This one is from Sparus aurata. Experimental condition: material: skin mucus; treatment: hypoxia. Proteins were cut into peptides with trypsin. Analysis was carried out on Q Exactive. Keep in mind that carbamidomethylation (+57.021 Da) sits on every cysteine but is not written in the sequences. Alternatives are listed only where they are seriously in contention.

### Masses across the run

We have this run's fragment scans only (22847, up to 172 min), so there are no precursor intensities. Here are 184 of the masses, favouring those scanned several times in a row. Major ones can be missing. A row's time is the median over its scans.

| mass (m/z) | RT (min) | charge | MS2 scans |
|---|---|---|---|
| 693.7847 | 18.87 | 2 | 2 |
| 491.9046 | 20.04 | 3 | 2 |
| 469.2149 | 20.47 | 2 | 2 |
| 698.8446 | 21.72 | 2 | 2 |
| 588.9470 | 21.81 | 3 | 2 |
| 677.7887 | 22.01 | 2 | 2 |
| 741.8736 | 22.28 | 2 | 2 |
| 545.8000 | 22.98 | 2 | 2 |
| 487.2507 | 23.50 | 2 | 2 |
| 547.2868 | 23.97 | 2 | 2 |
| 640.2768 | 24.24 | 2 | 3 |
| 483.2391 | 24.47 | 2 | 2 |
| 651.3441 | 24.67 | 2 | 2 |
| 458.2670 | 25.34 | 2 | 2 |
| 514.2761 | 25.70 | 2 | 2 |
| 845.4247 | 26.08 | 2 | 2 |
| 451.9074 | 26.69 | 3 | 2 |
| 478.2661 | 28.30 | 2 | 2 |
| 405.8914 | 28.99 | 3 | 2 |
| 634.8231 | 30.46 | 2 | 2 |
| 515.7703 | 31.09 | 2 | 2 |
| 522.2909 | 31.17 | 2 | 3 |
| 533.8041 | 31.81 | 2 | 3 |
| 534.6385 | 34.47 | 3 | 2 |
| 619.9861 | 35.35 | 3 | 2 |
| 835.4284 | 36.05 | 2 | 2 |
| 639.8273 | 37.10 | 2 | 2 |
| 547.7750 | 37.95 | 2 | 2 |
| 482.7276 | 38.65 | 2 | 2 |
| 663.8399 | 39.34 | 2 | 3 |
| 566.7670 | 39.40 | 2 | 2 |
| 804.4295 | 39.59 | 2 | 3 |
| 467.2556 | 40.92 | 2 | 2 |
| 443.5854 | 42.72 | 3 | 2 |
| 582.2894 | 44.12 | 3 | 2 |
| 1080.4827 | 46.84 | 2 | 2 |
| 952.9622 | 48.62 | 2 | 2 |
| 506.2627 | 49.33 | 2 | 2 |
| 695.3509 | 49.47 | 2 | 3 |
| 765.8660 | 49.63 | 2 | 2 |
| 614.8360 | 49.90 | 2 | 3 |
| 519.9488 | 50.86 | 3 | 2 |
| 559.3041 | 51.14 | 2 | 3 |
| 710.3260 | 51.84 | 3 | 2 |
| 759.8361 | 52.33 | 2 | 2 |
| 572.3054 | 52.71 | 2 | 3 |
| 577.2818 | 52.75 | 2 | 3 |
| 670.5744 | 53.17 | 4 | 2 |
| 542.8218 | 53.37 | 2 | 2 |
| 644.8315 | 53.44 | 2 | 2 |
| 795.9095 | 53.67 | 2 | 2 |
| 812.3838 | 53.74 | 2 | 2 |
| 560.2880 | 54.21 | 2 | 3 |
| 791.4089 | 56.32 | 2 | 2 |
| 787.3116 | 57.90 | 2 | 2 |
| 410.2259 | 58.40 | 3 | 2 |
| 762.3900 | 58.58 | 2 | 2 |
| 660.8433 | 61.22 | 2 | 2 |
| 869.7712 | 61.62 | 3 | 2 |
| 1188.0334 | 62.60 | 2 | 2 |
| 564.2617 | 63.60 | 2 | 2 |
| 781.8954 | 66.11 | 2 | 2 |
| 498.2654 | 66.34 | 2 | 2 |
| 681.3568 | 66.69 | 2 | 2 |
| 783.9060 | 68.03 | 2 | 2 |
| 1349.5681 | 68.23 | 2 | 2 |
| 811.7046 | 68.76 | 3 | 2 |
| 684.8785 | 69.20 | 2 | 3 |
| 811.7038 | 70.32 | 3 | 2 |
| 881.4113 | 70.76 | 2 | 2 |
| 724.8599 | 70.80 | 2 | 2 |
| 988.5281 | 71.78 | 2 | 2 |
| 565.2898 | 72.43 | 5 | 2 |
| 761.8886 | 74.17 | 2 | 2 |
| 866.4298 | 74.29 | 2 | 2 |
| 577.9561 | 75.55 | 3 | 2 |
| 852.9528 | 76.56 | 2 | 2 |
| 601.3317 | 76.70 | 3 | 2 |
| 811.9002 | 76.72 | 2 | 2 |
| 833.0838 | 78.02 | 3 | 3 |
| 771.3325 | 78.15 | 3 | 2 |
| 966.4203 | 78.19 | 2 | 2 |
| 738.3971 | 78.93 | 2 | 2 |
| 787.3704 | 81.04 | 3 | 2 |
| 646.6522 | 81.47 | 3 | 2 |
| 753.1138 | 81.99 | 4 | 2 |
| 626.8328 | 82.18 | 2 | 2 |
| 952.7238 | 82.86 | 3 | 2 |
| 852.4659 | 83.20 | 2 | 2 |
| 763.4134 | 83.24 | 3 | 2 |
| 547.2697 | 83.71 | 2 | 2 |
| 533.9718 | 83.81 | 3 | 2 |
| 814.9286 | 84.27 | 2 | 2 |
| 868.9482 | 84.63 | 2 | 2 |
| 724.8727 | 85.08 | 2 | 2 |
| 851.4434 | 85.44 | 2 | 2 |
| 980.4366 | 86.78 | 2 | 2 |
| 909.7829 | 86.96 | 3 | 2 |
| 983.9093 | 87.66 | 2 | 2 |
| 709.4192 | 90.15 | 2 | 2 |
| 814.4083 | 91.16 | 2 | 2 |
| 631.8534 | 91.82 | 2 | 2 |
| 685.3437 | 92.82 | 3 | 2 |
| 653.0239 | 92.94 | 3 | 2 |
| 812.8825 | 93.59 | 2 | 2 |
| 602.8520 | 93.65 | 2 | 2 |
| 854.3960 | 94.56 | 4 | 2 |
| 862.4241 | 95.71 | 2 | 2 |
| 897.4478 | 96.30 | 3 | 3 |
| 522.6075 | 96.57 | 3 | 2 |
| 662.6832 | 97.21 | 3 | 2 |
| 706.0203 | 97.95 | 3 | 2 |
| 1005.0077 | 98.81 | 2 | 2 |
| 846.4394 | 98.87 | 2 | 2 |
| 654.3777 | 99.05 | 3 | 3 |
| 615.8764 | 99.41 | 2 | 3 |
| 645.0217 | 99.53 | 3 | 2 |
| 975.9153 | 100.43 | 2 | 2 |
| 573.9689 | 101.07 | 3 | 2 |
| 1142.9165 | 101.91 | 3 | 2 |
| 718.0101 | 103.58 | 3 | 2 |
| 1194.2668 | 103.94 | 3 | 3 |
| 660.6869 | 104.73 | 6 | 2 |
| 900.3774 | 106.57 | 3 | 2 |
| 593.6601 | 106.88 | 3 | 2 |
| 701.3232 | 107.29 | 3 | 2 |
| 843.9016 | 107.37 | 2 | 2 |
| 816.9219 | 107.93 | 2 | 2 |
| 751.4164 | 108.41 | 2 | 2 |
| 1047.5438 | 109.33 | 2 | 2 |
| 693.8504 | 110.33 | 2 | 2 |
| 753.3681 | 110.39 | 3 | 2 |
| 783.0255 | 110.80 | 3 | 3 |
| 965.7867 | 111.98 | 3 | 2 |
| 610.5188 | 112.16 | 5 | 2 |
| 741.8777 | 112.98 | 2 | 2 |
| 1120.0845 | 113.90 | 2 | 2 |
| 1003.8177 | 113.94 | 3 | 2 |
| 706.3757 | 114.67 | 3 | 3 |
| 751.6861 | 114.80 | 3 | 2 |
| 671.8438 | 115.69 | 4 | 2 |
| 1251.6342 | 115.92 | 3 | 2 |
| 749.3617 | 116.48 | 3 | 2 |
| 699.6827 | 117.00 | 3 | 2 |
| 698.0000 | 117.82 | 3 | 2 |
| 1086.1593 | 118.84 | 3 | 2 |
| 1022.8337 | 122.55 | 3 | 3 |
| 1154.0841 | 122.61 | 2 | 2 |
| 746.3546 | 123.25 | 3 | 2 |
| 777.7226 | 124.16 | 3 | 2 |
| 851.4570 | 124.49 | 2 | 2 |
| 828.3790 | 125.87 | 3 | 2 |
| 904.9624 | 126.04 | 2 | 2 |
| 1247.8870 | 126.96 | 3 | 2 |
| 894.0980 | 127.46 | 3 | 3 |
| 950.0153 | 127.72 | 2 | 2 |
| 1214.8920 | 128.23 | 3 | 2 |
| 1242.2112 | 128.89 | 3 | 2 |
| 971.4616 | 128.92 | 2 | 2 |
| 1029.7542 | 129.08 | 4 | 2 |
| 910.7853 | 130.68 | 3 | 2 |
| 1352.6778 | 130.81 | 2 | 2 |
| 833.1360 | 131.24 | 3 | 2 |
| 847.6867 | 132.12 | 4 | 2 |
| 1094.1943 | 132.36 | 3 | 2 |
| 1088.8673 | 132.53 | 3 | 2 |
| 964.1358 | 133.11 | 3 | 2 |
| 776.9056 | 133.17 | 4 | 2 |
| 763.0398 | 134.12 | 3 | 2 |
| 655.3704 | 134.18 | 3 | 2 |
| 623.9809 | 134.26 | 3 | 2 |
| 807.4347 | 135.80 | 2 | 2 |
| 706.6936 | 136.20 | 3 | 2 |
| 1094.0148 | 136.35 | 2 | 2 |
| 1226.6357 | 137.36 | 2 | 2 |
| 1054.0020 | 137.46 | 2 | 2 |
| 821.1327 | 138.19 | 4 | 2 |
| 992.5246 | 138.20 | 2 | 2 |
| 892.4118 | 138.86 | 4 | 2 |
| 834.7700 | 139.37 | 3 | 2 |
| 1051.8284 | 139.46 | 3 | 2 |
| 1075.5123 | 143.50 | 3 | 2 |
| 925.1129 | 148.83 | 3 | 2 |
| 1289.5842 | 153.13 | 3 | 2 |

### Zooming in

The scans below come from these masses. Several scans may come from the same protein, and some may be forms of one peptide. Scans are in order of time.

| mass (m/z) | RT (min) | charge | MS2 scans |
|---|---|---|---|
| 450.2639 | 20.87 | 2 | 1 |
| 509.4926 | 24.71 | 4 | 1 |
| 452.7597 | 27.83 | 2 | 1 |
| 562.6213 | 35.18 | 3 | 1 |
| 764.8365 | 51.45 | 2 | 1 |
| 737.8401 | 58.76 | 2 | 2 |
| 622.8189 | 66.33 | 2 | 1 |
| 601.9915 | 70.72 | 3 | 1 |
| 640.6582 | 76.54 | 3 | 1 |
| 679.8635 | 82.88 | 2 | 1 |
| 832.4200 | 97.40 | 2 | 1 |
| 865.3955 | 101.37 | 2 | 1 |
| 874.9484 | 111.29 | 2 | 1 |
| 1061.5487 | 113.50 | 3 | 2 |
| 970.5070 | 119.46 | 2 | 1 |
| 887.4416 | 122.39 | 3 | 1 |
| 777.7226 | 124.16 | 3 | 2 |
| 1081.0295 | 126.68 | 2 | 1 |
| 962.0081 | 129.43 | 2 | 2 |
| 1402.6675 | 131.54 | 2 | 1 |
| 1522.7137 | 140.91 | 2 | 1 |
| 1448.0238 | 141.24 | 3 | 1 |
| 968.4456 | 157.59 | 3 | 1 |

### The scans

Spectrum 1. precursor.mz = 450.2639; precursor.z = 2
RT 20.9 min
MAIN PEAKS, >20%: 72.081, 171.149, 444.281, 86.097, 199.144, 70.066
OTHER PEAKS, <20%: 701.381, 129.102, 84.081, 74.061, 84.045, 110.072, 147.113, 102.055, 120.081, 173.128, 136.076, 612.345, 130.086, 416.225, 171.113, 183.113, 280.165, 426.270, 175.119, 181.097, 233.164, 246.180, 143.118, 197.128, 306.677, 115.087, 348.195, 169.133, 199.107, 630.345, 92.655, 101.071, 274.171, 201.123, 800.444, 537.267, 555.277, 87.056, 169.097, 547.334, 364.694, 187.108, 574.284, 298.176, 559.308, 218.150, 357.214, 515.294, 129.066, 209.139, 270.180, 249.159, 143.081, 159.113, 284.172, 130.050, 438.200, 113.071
Peak labels: 72.081 -> imm. V, 171.149 -> a2+, 444.281 -> y4+, 199.144 -> b2+, 70.066 -> imm. P, 701.381 -> y7+, 129.102 -> y1-H2O+, 84.081 -> imm. K-NH3, 74.061 -> imm. T, 147.113 -> y1+, 173.128 -> int. TV-CO, 130.086 -> y1-NH3+, 171.113 -> int. VA, 183.113 -> int. TV-H2O, 280.165 -> int. PTV-H2O, 426.270 -> y4-H2O+, 181.097 -> int. PT-H2O, 246.180 -> y2+, 143.118 -> int. VA-CO, 115.087 -> int. AA-CO, 199.107 -> int. PT, 630.345 -> y6+, 201.123 -> int. TV, 800.444 -> y8+, 298.176 -> int. PTV, 559.308 -> y5+, 270.180 -> b3+, 143.081 -> int. AA
Potential peptides: {"VVAADPTVK": "99%"}
Protein: Trafficking from ER to golgi regulator (TFG, A0A671V126)

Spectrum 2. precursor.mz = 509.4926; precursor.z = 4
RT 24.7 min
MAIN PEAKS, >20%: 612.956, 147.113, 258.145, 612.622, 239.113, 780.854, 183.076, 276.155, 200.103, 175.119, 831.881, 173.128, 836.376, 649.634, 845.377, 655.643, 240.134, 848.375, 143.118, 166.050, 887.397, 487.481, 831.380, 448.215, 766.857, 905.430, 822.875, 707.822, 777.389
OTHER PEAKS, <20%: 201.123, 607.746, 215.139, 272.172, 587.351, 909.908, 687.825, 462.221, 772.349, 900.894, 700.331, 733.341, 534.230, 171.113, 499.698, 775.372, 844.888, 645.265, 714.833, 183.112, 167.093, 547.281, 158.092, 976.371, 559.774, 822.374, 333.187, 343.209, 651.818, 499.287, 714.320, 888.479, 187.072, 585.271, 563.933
Peak labels: 612.956 -> y15+++ 13C, 147.113 -> y1+, 258.145 -> y2-H2O+, 612.622 -> y15+++, 183.076 -> b2-NH3+, 276.155 -> y2+, 200.103 -> b2+, 836.376 -> y14-NH3++, 909.908 -> y15-NH3++, 462.221 -> y4+, 700.331 -> y12-H2O++, 534.230 -> int. FDRD, 844.888 -> y14++, 714.833 -> b12-NH3++, 651.818 -> y11++
Potential peptides: {"AQFDRDLQARDEQGEEK": "90%"}
Protein: Myosin-9 (MYH9, A0A671YFK1)

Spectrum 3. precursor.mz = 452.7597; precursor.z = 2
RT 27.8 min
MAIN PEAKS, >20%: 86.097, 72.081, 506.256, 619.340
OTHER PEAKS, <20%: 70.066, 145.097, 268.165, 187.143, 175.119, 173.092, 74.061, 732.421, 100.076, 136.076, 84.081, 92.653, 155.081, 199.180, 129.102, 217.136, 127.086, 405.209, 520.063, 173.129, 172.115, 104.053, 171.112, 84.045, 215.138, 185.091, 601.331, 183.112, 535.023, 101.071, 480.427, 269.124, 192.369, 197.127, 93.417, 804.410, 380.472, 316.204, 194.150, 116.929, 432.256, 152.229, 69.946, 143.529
Peak labels: 86.097 -> imm. L/I, 506.256 -> y4+, 619.340 -> y5+, 145.097 -> a2+, 268.165 -> b3-H2O+, 187.143 -> int. TI-CO, 175.119 -> y1+, 173.092 -> b2+, 74.061 -> imm. T, 732.421 -> y6+, 155.081 -> b2-H2O+, 405.209 -> y3+, 84.045 -> imm. E-H2O, 215.138 -> int. TI, 601.331 -> y5-H2O+, 197.127 -> int. TI-H2O
Potential peptides: {"ATILTTER": "99%"}
Protein: Pre-mRNA-processing factor 19 (PRPF19, A0A671WYI7)

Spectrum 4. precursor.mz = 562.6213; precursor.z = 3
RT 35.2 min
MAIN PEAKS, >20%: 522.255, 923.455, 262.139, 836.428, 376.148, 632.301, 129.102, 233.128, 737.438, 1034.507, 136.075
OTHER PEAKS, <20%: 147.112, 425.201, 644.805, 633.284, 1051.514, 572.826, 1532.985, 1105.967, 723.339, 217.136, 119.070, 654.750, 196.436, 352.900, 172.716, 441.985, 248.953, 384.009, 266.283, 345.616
Peak labels: 522.255 -> y4+, 923.455 -> b8+, 262.139 -> y2+, 836.428 -> b7+, 376.148 -> int. PYD, 632.301 -> y5-H2O+, 129.102 -> y1-H2O+, 136.075 -> imm. Y, 147.112 -> y1+, 425.201 -> y3+, 644.805 -> y11++, 633.284 -> y5-NH3+
Potential peptides: {"IQRPPEDSIQPYDK": "99%"}
Protein: UTP--glucose-1-phosphate uridylyltransferase (UGP2, A0A671TX71)

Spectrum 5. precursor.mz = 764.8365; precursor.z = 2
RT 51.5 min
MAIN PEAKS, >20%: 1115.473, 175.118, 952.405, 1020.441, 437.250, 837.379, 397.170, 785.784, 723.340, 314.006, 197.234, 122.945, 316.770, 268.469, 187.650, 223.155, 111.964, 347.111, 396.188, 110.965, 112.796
Peak labels: 1115.473 -> y9+, 175.118 -> y1+, 952.405 -> y8+, 437.250 -> y3+, 837.379 -> y7+, 397.170 -> b4-NH3+, 723.340 -> y6+, 396.188 -> b4-H2O+
Potential peptides: {"QGLDYDNNGDYVR": "99%"}
Protein: Cryptochrome DASH (cry-dash, A0A671XST7)

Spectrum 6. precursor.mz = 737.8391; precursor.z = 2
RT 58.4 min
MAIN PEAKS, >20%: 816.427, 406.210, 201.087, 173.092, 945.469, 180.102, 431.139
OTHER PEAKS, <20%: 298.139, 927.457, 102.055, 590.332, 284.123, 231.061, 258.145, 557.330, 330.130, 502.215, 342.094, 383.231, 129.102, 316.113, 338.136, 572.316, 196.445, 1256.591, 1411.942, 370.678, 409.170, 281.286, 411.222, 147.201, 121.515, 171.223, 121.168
Peak labels: 816.427 -> y7+, 406.210 -> y3+, 201.087 -> b2+, 173.092 -> a2+, 945.469 -> y8+, 431.139 -> b4+, 298.139 -> int. PEA, 927.457 -> y8-H2O+, 102.055 -> imm. E, 590.332 -> y5+, 231.061 -> int. DD, 258.145 -> y2-NH3+, 330.130 -> int. DDV, 129.102 -> y1-H2O+, 316.113 -> b3+, 411.222 -> int. PEAI
Potential peptides: {"AEDDVEPEAIMQK": "99%"}
Protein: Drebrin-like b (DBNL, A0A671YCF7)

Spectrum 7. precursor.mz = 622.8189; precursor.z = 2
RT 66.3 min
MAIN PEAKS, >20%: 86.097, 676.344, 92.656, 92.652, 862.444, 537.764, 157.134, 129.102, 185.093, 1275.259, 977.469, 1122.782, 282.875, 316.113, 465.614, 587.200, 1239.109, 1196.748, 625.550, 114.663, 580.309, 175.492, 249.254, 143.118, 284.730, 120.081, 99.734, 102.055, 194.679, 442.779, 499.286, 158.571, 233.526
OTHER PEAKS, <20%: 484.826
Peak labels: 86.097 -> imm. L/I, 676.344 -> y6+, 862.444 -> y8+, 537.764 -> y10++, 129.102 -> y1-H2O+, 977.469 -> y9+, 143.118 -> a2+
Potential peptides: {"GLPDSVAACLNK": "90%"}
Protein: UTP--glucose-1-phosphate uridylyltransferase (UGP2, A0A671TX71)

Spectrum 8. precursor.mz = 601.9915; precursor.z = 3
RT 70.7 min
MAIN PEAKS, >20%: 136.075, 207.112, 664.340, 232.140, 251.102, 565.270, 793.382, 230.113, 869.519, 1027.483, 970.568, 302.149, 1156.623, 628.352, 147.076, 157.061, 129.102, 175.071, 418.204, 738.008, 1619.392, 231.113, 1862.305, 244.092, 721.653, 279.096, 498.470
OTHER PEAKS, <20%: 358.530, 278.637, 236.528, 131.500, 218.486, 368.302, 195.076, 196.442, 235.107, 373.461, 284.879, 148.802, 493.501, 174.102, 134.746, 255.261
Peak labels: 230.113 -> b2+, 869.519 -> y7+, 970.568 -> y8+, 1156.623 -> y10+, 628.352 -> y11++, 129.102 -> y1-H2O+
Potential peptides: {"TQFTAVADTPENLRLK": "90%"}
Protein: LIM and SH3 domain protein 1 (LASP1, A0A671W8L0)

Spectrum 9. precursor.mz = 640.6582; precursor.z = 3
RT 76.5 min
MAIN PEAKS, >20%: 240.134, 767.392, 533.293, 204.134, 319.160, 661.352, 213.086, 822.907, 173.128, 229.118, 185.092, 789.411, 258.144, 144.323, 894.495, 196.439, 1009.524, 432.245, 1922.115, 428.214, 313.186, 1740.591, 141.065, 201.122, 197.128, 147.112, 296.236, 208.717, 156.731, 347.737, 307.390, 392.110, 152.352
Peak labels: 240.134 -> b3-H2O+, 767.392 -> y14++, 533.293 -> y5+, 204.134 -> y2+, 319.160 -> y3+, 661.352 -> y12++, 213.086 -> int. PD, 822.907 -> y15-H2O++, 173.128 -> int. TV-CO, 229.118 -> int. VE, 185.092 -> int. PS, 258.144 -> b3+, 894.495 -> y8+, 1009.524 -> y9+, 432.245 -> y4+, 428.214 -> int. DPSK, 313.186 -> int. PSK, 141.065 -> b2-H2O+, 201.122 -> int. TV, 147.112 -> y1+
Potential peptides: {"GTVEPDPSKDTFITLDGK": "99%"}
Protein: Poly [ADP-ribose] polymerase (PARP3, A0A671UE98)

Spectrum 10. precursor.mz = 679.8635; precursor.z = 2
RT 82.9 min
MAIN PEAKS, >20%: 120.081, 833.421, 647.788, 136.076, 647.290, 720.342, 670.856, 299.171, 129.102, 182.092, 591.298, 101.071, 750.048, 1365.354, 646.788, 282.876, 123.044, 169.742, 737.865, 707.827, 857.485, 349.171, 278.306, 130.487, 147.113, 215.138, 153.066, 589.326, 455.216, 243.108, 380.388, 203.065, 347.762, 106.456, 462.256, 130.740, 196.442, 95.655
Peak labels: 833.421 -> y7+, 720.342 -> y6+, 670.856 -> p-H2O++, 299.171 -> b3+, 129.102 -> y1-H2O+, 182.092 -> b2-H2O+, 591.298 -> y5+, 101.071 -> a1+, 349.171 -> y3+, 147.113 -> y1+, 462.256 -> y4+
Potential peptides: {"QAVQVLEELSDK": "99%"}
Protein: Endophilin-A2 (SH3GL1, A0A671USM1)

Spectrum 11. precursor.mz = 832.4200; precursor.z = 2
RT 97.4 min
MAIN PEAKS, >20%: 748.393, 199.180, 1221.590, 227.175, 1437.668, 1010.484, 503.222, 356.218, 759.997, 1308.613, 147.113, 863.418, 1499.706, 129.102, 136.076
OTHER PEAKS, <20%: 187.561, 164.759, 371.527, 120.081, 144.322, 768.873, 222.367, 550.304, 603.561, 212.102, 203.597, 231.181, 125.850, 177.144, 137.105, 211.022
Peak labels: 748.393 -> y6+, 199.180 -> a2+, 1221.590 -> y10+, 227.175 -> b2+, 1437.668 -> y12+, 1010.484 -> y8+, 503.222 -> int. PQNY, 356.218 -> b3+, 1308.613 -> y11+, 147.113 -> y1+, 863.418 -> y7+, 1499.706 -> b13-H2O+, 129.102 -> y1-H2O+, 136.076 -> imm. Y, 120.081 -> imm. F, 212.102 -> int. PN
Potential peptides: {"LLESPNFDPQNYVK": "99%"}
Protein: Exocyst complex component 8 (EXOC8, A0A671VPW5)

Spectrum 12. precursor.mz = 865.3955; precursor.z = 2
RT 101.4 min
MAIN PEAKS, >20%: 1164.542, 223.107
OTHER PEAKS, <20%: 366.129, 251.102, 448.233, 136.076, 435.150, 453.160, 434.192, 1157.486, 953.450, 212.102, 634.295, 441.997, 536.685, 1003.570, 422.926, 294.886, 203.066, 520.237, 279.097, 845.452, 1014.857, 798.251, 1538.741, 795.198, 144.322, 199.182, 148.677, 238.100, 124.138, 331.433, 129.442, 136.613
Peak labels: 1164.542 -> y10+, 223.107 -> a2+, 366.129 -> b3+, 251.102 -> b2+, 448.233 -> y3+, 136.076 -> imm. Y, 435.150 -> b4-H2O+, 453.160 -> b4+, 953.450 -> y8+, 212.102 -> int. PN, 634.295 -> y5+, 203.066 -> int. DS, 279.097 -> int. YD
Potential peptides: {"SYDSLPNFTAADCLR": "99%"}
Protein: Family with sequence similarity 91 member A1 (FAM91A1, A0A671V057)

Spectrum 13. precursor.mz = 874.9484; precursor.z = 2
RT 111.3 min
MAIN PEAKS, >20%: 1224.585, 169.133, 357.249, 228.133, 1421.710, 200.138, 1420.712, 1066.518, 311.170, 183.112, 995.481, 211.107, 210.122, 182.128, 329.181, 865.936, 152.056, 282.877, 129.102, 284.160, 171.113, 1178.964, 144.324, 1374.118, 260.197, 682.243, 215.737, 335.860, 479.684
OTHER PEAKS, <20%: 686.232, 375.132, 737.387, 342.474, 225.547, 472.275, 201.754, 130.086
Peak labels: 1224.585 -> y12+, 357.249 -> y3+, 228.133 -> b2+, 1421.710 -> y14+ 13C, 200.138 -> a2+, 1420.712 -> y14+, 1066.518 -> y10+, 311.170 -> b3-H2O+, 995.481 -> y9+, 211.107 -> b2-NH3+, 210.122 -> b2-H2O+, 329.181 -> b3+, 865.936 -> p-H2O++, 129.102 -> y1-H2O+, 284.160 -> int. PVS, 260.197 -> y2+, 737.387 -> b8-NH3+, 472.275 -> y4+, 130.086 -> y1-NH3+
Potential peptides: {"QVTPVSAASMSAFDPLK": "99%"}
Protein: Trafficking from ER to golgi regulator (TFG, A0A671V126)

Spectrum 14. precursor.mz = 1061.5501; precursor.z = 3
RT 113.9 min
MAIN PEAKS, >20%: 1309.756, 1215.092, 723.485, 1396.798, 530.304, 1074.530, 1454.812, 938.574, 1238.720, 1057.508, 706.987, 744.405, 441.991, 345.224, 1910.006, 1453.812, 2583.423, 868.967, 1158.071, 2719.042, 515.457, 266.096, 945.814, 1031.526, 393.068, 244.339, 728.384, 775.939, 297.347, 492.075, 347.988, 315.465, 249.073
Peak labels: 1309.756 -> b12+, 723.485 -> b6+, 1396.798 -> b13+, 1074.530 -> y10+, 1454.812 -> b14+ 13C, 938.574 -> b8+, 1238.720 -> b11+, 1057.508 -> y10-NH3+, 744.405 -> y7+, 345.224 -> y3+, 1910.006 -> b18+, 1453.812 -> b14+, 775.939 -> b15++
Potential peptides: {"RLLNLLSQAQTASGPMVEQASQDGRGQ[+0.9840]AVR": "70%", "RLLNLLSQAQTASGPMVEQASQ[+0.9840]DGRGQAVR": "10%"}
Protein: Apolipoprotein A-II (apoa2, A0A671WM58), if the peptide is right

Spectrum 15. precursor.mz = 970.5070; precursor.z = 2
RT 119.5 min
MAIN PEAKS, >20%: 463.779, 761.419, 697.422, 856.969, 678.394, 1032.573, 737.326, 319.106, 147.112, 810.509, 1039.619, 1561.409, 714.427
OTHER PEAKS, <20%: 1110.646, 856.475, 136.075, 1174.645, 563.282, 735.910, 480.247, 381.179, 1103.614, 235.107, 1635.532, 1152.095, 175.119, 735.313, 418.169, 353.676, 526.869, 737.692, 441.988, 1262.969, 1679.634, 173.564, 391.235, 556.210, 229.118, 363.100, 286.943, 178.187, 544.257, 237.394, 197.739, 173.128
Peak labels: 761.419 -> y7+, 697.422 -> y7-CH4SO+, 1032.573 -> y10+, 319.106 -> int. CSA, 147.112 -> y1+, 810.509 -> y8-CH4SO+, 1110.646 -> y12-CH4SO+, 136.075 -> imm. Y, 1174.645 -> y12+, 480.247 -> y4+, 381.179 -> y3+, 1103.614 -> y11+, 235.107 -> b2+
Potential peptides: {"YAICSAVAASAIPALVM[+15.9949]SK via the M+1 peak": "90%"}
Protein: Ribosomal protein L4 (RPL4, A0A671VF19)

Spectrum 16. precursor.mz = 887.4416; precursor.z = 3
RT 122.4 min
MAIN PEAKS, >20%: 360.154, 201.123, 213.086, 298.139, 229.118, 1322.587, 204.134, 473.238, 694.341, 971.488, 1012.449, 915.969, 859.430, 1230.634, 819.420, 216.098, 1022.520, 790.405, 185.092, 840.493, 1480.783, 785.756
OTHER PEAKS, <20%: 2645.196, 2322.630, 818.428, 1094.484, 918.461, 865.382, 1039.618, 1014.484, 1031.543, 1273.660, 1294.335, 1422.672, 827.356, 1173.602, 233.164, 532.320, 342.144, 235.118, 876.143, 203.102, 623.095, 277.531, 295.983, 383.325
Peak labels: 201.123 -> a2+, 298.139 -> b3-H2O+, 229.118 -> b2+, 1022.520 -> y17++, 790.405 -> y6+, 918.461 -> y7+, 1031.543 -> y8+, 1273.660 -> y10+, 532.320 -> y4+
Potential peptides: {"DLSATESQLQDAQELLQEETRQK": "90%"}
Protein: Myosin-9 (MYH9, A0A671YFK1)

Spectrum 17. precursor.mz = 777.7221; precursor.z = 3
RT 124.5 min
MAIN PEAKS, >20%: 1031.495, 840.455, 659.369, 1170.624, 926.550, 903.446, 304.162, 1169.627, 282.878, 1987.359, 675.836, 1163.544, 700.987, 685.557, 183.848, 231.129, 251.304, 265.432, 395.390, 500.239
Peak labels: 1031.495 -> y8+, 840.455 -> b7+, 659.369 -> y5+, 1170.624 -> b10+ 13C, 903.446 -> y7+, 304.162 -> y2+, 1169.627 -> b10+
Potential peptides: {"IRELEAQISEMQEDLELER": "90%"}
Protein: Myosin-9 (MYH9, A0A671YFK1)

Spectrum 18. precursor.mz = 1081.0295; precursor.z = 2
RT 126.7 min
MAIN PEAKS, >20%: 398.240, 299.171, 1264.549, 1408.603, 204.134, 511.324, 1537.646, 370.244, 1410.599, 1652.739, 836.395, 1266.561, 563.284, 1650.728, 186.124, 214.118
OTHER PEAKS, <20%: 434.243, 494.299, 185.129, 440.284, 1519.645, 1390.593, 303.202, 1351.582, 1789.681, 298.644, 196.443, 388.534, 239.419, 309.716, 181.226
Peak labels: 398.240 -> b4+, 299.171 -> b3+, 1264.549 -> y11+, 1408.603 -> y13+, 204.134 -> y2+, 511.324 -> b5+, 1537.646 -> y14+, 370.244 -> a4+, 836.395 -> y7+, 563.284 -> y5+, 1650.728 -> y15+, 186.124 -> y2-H2O+, 214.118 -> int. NV, 434.243 -> y4+, 494.299 -> b5-NH3+, 185.129 -> b2+, 440.284 -> int. INVL, 1519.645 -> y14-H2O+, 1390.593 -> y13-H2O+, 303.202 -> y3+, 1351.582 -> y12+
Potential peptides: {"AINVLLEGSPDTDSWEMVGK": "99%"}
Protein: Ubiquitin associated protein 2-like (UBAP2L, A0A671VQJ6)

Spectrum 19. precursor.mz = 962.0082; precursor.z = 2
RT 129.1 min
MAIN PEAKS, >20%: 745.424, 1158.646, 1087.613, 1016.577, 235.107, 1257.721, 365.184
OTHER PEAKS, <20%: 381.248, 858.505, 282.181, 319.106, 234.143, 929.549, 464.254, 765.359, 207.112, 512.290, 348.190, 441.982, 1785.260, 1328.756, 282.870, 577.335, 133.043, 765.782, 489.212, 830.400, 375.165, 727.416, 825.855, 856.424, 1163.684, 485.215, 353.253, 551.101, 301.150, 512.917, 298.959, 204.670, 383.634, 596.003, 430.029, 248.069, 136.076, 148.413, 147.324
Peak labels: 745.424 -> y7+, 1158.646 -> y12+, 1087.613 -> y11+, 1016.577 -> y10+, 235.107 -> b2+, 1257.721 -> y13+, 365.184 -> y3+, 381.248 -> int. PALV, 858.505 -> y8+, 282.181 -> int. AIP, 319.106 -> int. CSA, 234.143 -> y2+, 929.549 -> y9+, 464.254 -> y4+, 765.359 -> b7+, 207.112 -> a2+, 512.290 -> int. PALVM, 348.190 -> b3+, 1328.756 -> y14+, 577.335 -> y5+, 133.043 -> imm. C(cam), 727.416 -> y7-H2O+, 301.150 -> int. AASA, 248.069 -> int. CS, 136.076 -> imm. Y
Potential peptides: {"YAICSAVAASAIPALVMSK": "99%"}
Protein: Ribosomal protein L4 (RPL4, A0A671VF19)

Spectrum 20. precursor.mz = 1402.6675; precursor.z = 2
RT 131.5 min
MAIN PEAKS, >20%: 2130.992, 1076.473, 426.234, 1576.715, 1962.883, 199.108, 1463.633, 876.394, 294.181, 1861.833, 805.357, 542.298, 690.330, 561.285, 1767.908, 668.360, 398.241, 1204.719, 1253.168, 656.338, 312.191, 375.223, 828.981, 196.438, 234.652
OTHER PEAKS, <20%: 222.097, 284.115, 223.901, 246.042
Peak labels: 2130.992 -> y20+, 1076.473 -> y10+, 426.234 -> int. PTIN, 1576.715 -> y14+, 1962.883 -> y18+, 199.108 -> int. PT, 1463.633 -> y13+, 876.394 -> y8+, 294.181 -> int. PTI-H2O, 1861.833 -> y17+, 805.357 -> y7+, 542.298 -> b5-H2O+, 690.330 -> y6+, 561.285 -> y5+, 656.338 -> b6-H2O+, 312.191 -> int. PTI, 375.223 -> y3+
Potential peptides: {"TFPTINPATGEVICQVAEADEADVEK": "90%"}
Protein: aldehyde dehydrogenase (NAD(+)) (ALDH2, A0A671XID6)

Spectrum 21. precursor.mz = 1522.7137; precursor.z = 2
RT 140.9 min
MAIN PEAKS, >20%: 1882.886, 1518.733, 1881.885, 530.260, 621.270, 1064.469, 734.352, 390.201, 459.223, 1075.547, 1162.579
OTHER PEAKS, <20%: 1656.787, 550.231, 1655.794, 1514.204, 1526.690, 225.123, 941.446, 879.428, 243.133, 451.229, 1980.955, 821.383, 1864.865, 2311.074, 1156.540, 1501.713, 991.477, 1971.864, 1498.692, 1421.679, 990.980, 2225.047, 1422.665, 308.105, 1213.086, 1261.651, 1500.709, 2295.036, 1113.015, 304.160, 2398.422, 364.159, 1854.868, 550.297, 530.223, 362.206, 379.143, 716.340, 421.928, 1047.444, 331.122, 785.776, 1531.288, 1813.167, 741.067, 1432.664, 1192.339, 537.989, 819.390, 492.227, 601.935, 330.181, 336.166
Peak labels: 1882.886 -> y16+ 13C, 1518.733 -> y13+, 1881.885 -> y16+, 621.270 -> b5+, 1064.469 -> b9+, 734.352 -> b6+, 390.201 -> b3+, 1075.547 -> y9+, 1162.579 -> y10+, 1656.787 -> y14+ 13C, 550.231 -> b4+, 1655.794 -> y14+, 1514.204 -> p-NH3++, 1526.690 -> b13+, 225.123 -> b2-H2O+, 941.446 -> y16++, 879.428 -> y7+, 243.133 -> b2+, 451.229 -> y3+, 1980.955 -> y17+, 821.383 -> b7+, 2311.074 -> y20+, 1501.713 -> y13-NH3+, 991.477 -> y17++ 13C, 1498.692 -> a13+, 1421.679 -> y12+, 990.980 -> y17++, 308.105 -> int. FC, 1261.651 -> y11+, 1500.709 -> y13-H2O+, 304.160 -> y2+, 364.159 -> int. PEH, 550.297 -> y4+, 362.206 -> a3+, 379.143 -> int. FCA, 716.340 -> b6-H2O+, 1047.444 -> b9-NH3+, 331.122 -> int. SNE, 819.390 -> y14-H2O++, 492.227 -> int. LFCA
Potential peptides: {"[+42.0106]-SLFCAISNEVPEHPCVSPVSNQVFER": "99%"}
Protein: Pre-mRNA-processing factor 19 (PRPF19, A0A671WYI7)

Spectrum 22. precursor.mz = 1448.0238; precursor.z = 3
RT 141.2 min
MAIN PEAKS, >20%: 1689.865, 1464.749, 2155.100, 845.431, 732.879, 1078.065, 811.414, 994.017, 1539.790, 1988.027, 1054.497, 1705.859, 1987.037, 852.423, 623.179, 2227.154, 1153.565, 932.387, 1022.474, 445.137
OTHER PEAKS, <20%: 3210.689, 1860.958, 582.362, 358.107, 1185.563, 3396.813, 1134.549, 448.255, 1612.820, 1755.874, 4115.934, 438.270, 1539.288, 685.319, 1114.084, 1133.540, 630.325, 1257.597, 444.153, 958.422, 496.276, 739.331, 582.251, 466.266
Peak labels: 1689.865 -> y14+, 1464.749 -> y12+, 2155.100 -> y19+, 845.431 -> y14++, 732.879 -> y12++, 1078.065 -> y19++, 811.414 -> y6+, 994.017 -> y17++, 1539.790 -> y28++ 13C, 1988.027 -> y17+ 13C, 1054.497 -> y8+, 1705.859 -> y31++, 1987.037 -> y17+, 623.179 -> b5+, 1153.565 -> y9+, 932.387 -> b8+, 445.137 -> b4-H2O+, 358.107 -> b3-H2O+, 1612.820 -> y29++, 1539.288 -> y28++, 496.276 -> int. PIVGE, 466.266 -> int. PAPSL
Potential peptides: {"EMDSCPIVGEFPAQNDVNLAPAPSLPQPTLVQDMTEFKR": "90%"}
Protein: Insulin-degrading enzyme (IDE, A0A671UB15)

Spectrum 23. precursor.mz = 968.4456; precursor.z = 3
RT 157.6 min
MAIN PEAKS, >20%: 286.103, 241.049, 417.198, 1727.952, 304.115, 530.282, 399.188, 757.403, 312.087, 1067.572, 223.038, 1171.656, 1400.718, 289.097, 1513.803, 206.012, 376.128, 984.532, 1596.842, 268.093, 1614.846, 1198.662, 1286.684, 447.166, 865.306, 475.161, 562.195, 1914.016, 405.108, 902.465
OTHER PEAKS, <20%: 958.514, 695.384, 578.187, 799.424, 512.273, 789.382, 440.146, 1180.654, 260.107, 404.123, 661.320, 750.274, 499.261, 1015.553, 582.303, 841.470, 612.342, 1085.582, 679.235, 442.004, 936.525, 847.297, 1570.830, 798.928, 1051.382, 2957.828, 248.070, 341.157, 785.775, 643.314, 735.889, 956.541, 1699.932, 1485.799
Peak labels: 757.403 -> y12++, 1400.718 -> y11+, 1513.803 -> y12+, 1596.842 -> y13-H2O+, 1614.846 -> y13+, 799.424 -> y13-NH3++, 798.928 -> y13-H2O++
Potential peptides: {"GYEFESETDTETIAKLVKYMYDNR via the M+1 peak": "30%"}
Protein: glutamine--fructose-6-phosphate transaminase (isomerizing) (GFPT1, A0A671UJ77), if the peptide is right

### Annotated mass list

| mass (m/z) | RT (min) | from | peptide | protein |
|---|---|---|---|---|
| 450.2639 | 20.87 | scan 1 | VVAADPTVK | TFG |
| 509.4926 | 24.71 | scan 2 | AQFDRDLQARDEQGEEK | MYH9 |
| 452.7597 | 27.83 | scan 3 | ATILTTER | PRPF19 |
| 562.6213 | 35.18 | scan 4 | IQRPPEDSIQPYDK | UGP2 |
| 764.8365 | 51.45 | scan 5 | QGLDYDNNGDYVR | cry-dash |
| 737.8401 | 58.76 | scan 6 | AEDDVEPEAIMQK | DBNL |
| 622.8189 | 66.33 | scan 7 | GLPDSVAACLNK | UGP2 |
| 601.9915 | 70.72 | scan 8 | TQFTAVADTPENLRLK | LASP1 |
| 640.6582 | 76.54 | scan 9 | GTVEPDPSKDTFITLDGK | PARP3 |
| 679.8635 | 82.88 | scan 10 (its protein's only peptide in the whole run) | QAVQVLEELSDK | SH3GL1 (rests on one peptide) |
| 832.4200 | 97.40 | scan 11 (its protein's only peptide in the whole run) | LLESPNFDPQNYVK | EXOC8 (rests on one peptide) |
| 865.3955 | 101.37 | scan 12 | SYDSLPNFTAADCLR | FAM91A1 |
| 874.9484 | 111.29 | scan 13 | QVTPVSAASMSAFDPLK | TFG |
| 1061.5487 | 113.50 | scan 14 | RLLNLLSQAQTASGPMVEQASQDGRGQ[+0.9840]AVR (uncertain) | apoa2, if the peptide is right |
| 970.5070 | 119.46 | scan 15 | YAICSAVAASAIPALVM[+15.9949]SK via the M+1 peak | RPL4 |
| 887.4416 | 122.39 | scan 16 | DLSATESQLQDAQELLQEETRQK | MYH9 |
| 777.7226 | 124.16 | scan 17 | IRELEAQISEMQEDLELER | MYH9 |
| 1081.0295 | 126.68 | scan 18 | AINVLLEGSPDTDSWEMVGK | UBAP2L |
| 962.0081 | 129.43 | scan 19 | YAICSAVAASAIPALVMSK | RPL4 |
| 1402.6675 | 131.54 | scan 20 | TFPTINPATGEVICQVAEADEADVEK | ALDH2 |
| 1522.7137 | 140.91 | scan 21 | [+42.0106]-SLFCAISNEVPEHPCVSPVSNQVFER | PRPF19 |
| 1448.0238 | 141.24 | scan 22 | EMDSCPIVGEFPAQNDVNLAPAPSLPQPTLVQDMTEFKR | IDE |
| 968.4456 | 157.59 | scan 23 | GYEFESETDTETIAKLVKYMYDNR via the M+1 peak (only a guess) | GFPT1, if the peptide is right |

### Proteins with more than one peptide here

- Scans 1 and 13: 2 peptides of Trafficking from ER to golgi regulator (TFG, A0A671V126). These scans cover residues 148-173 of its 418 residues.
- Scans 2, 16 and 17: 3 peptides of Myosin-9 (MYH9, A0A671YFK1). These scans cover residues 1110-1128, 1306-1328 and 1571-1587 of its 1960 residues.
- Scans 3 and 21: 2 peptides of Pre-mRNA-processing factor 19 (PRPF19, A0A671WYI7). These scans cover residues 2-27 and 181-188 of its 505 residues.
- Scans 4 and 7: 2 peptides of UTP--glucose-1-phosphate uridylyltransferase (UGP2, A0A671TX71). These scans cover residues 78-91 and 96-107 of its 508 residues.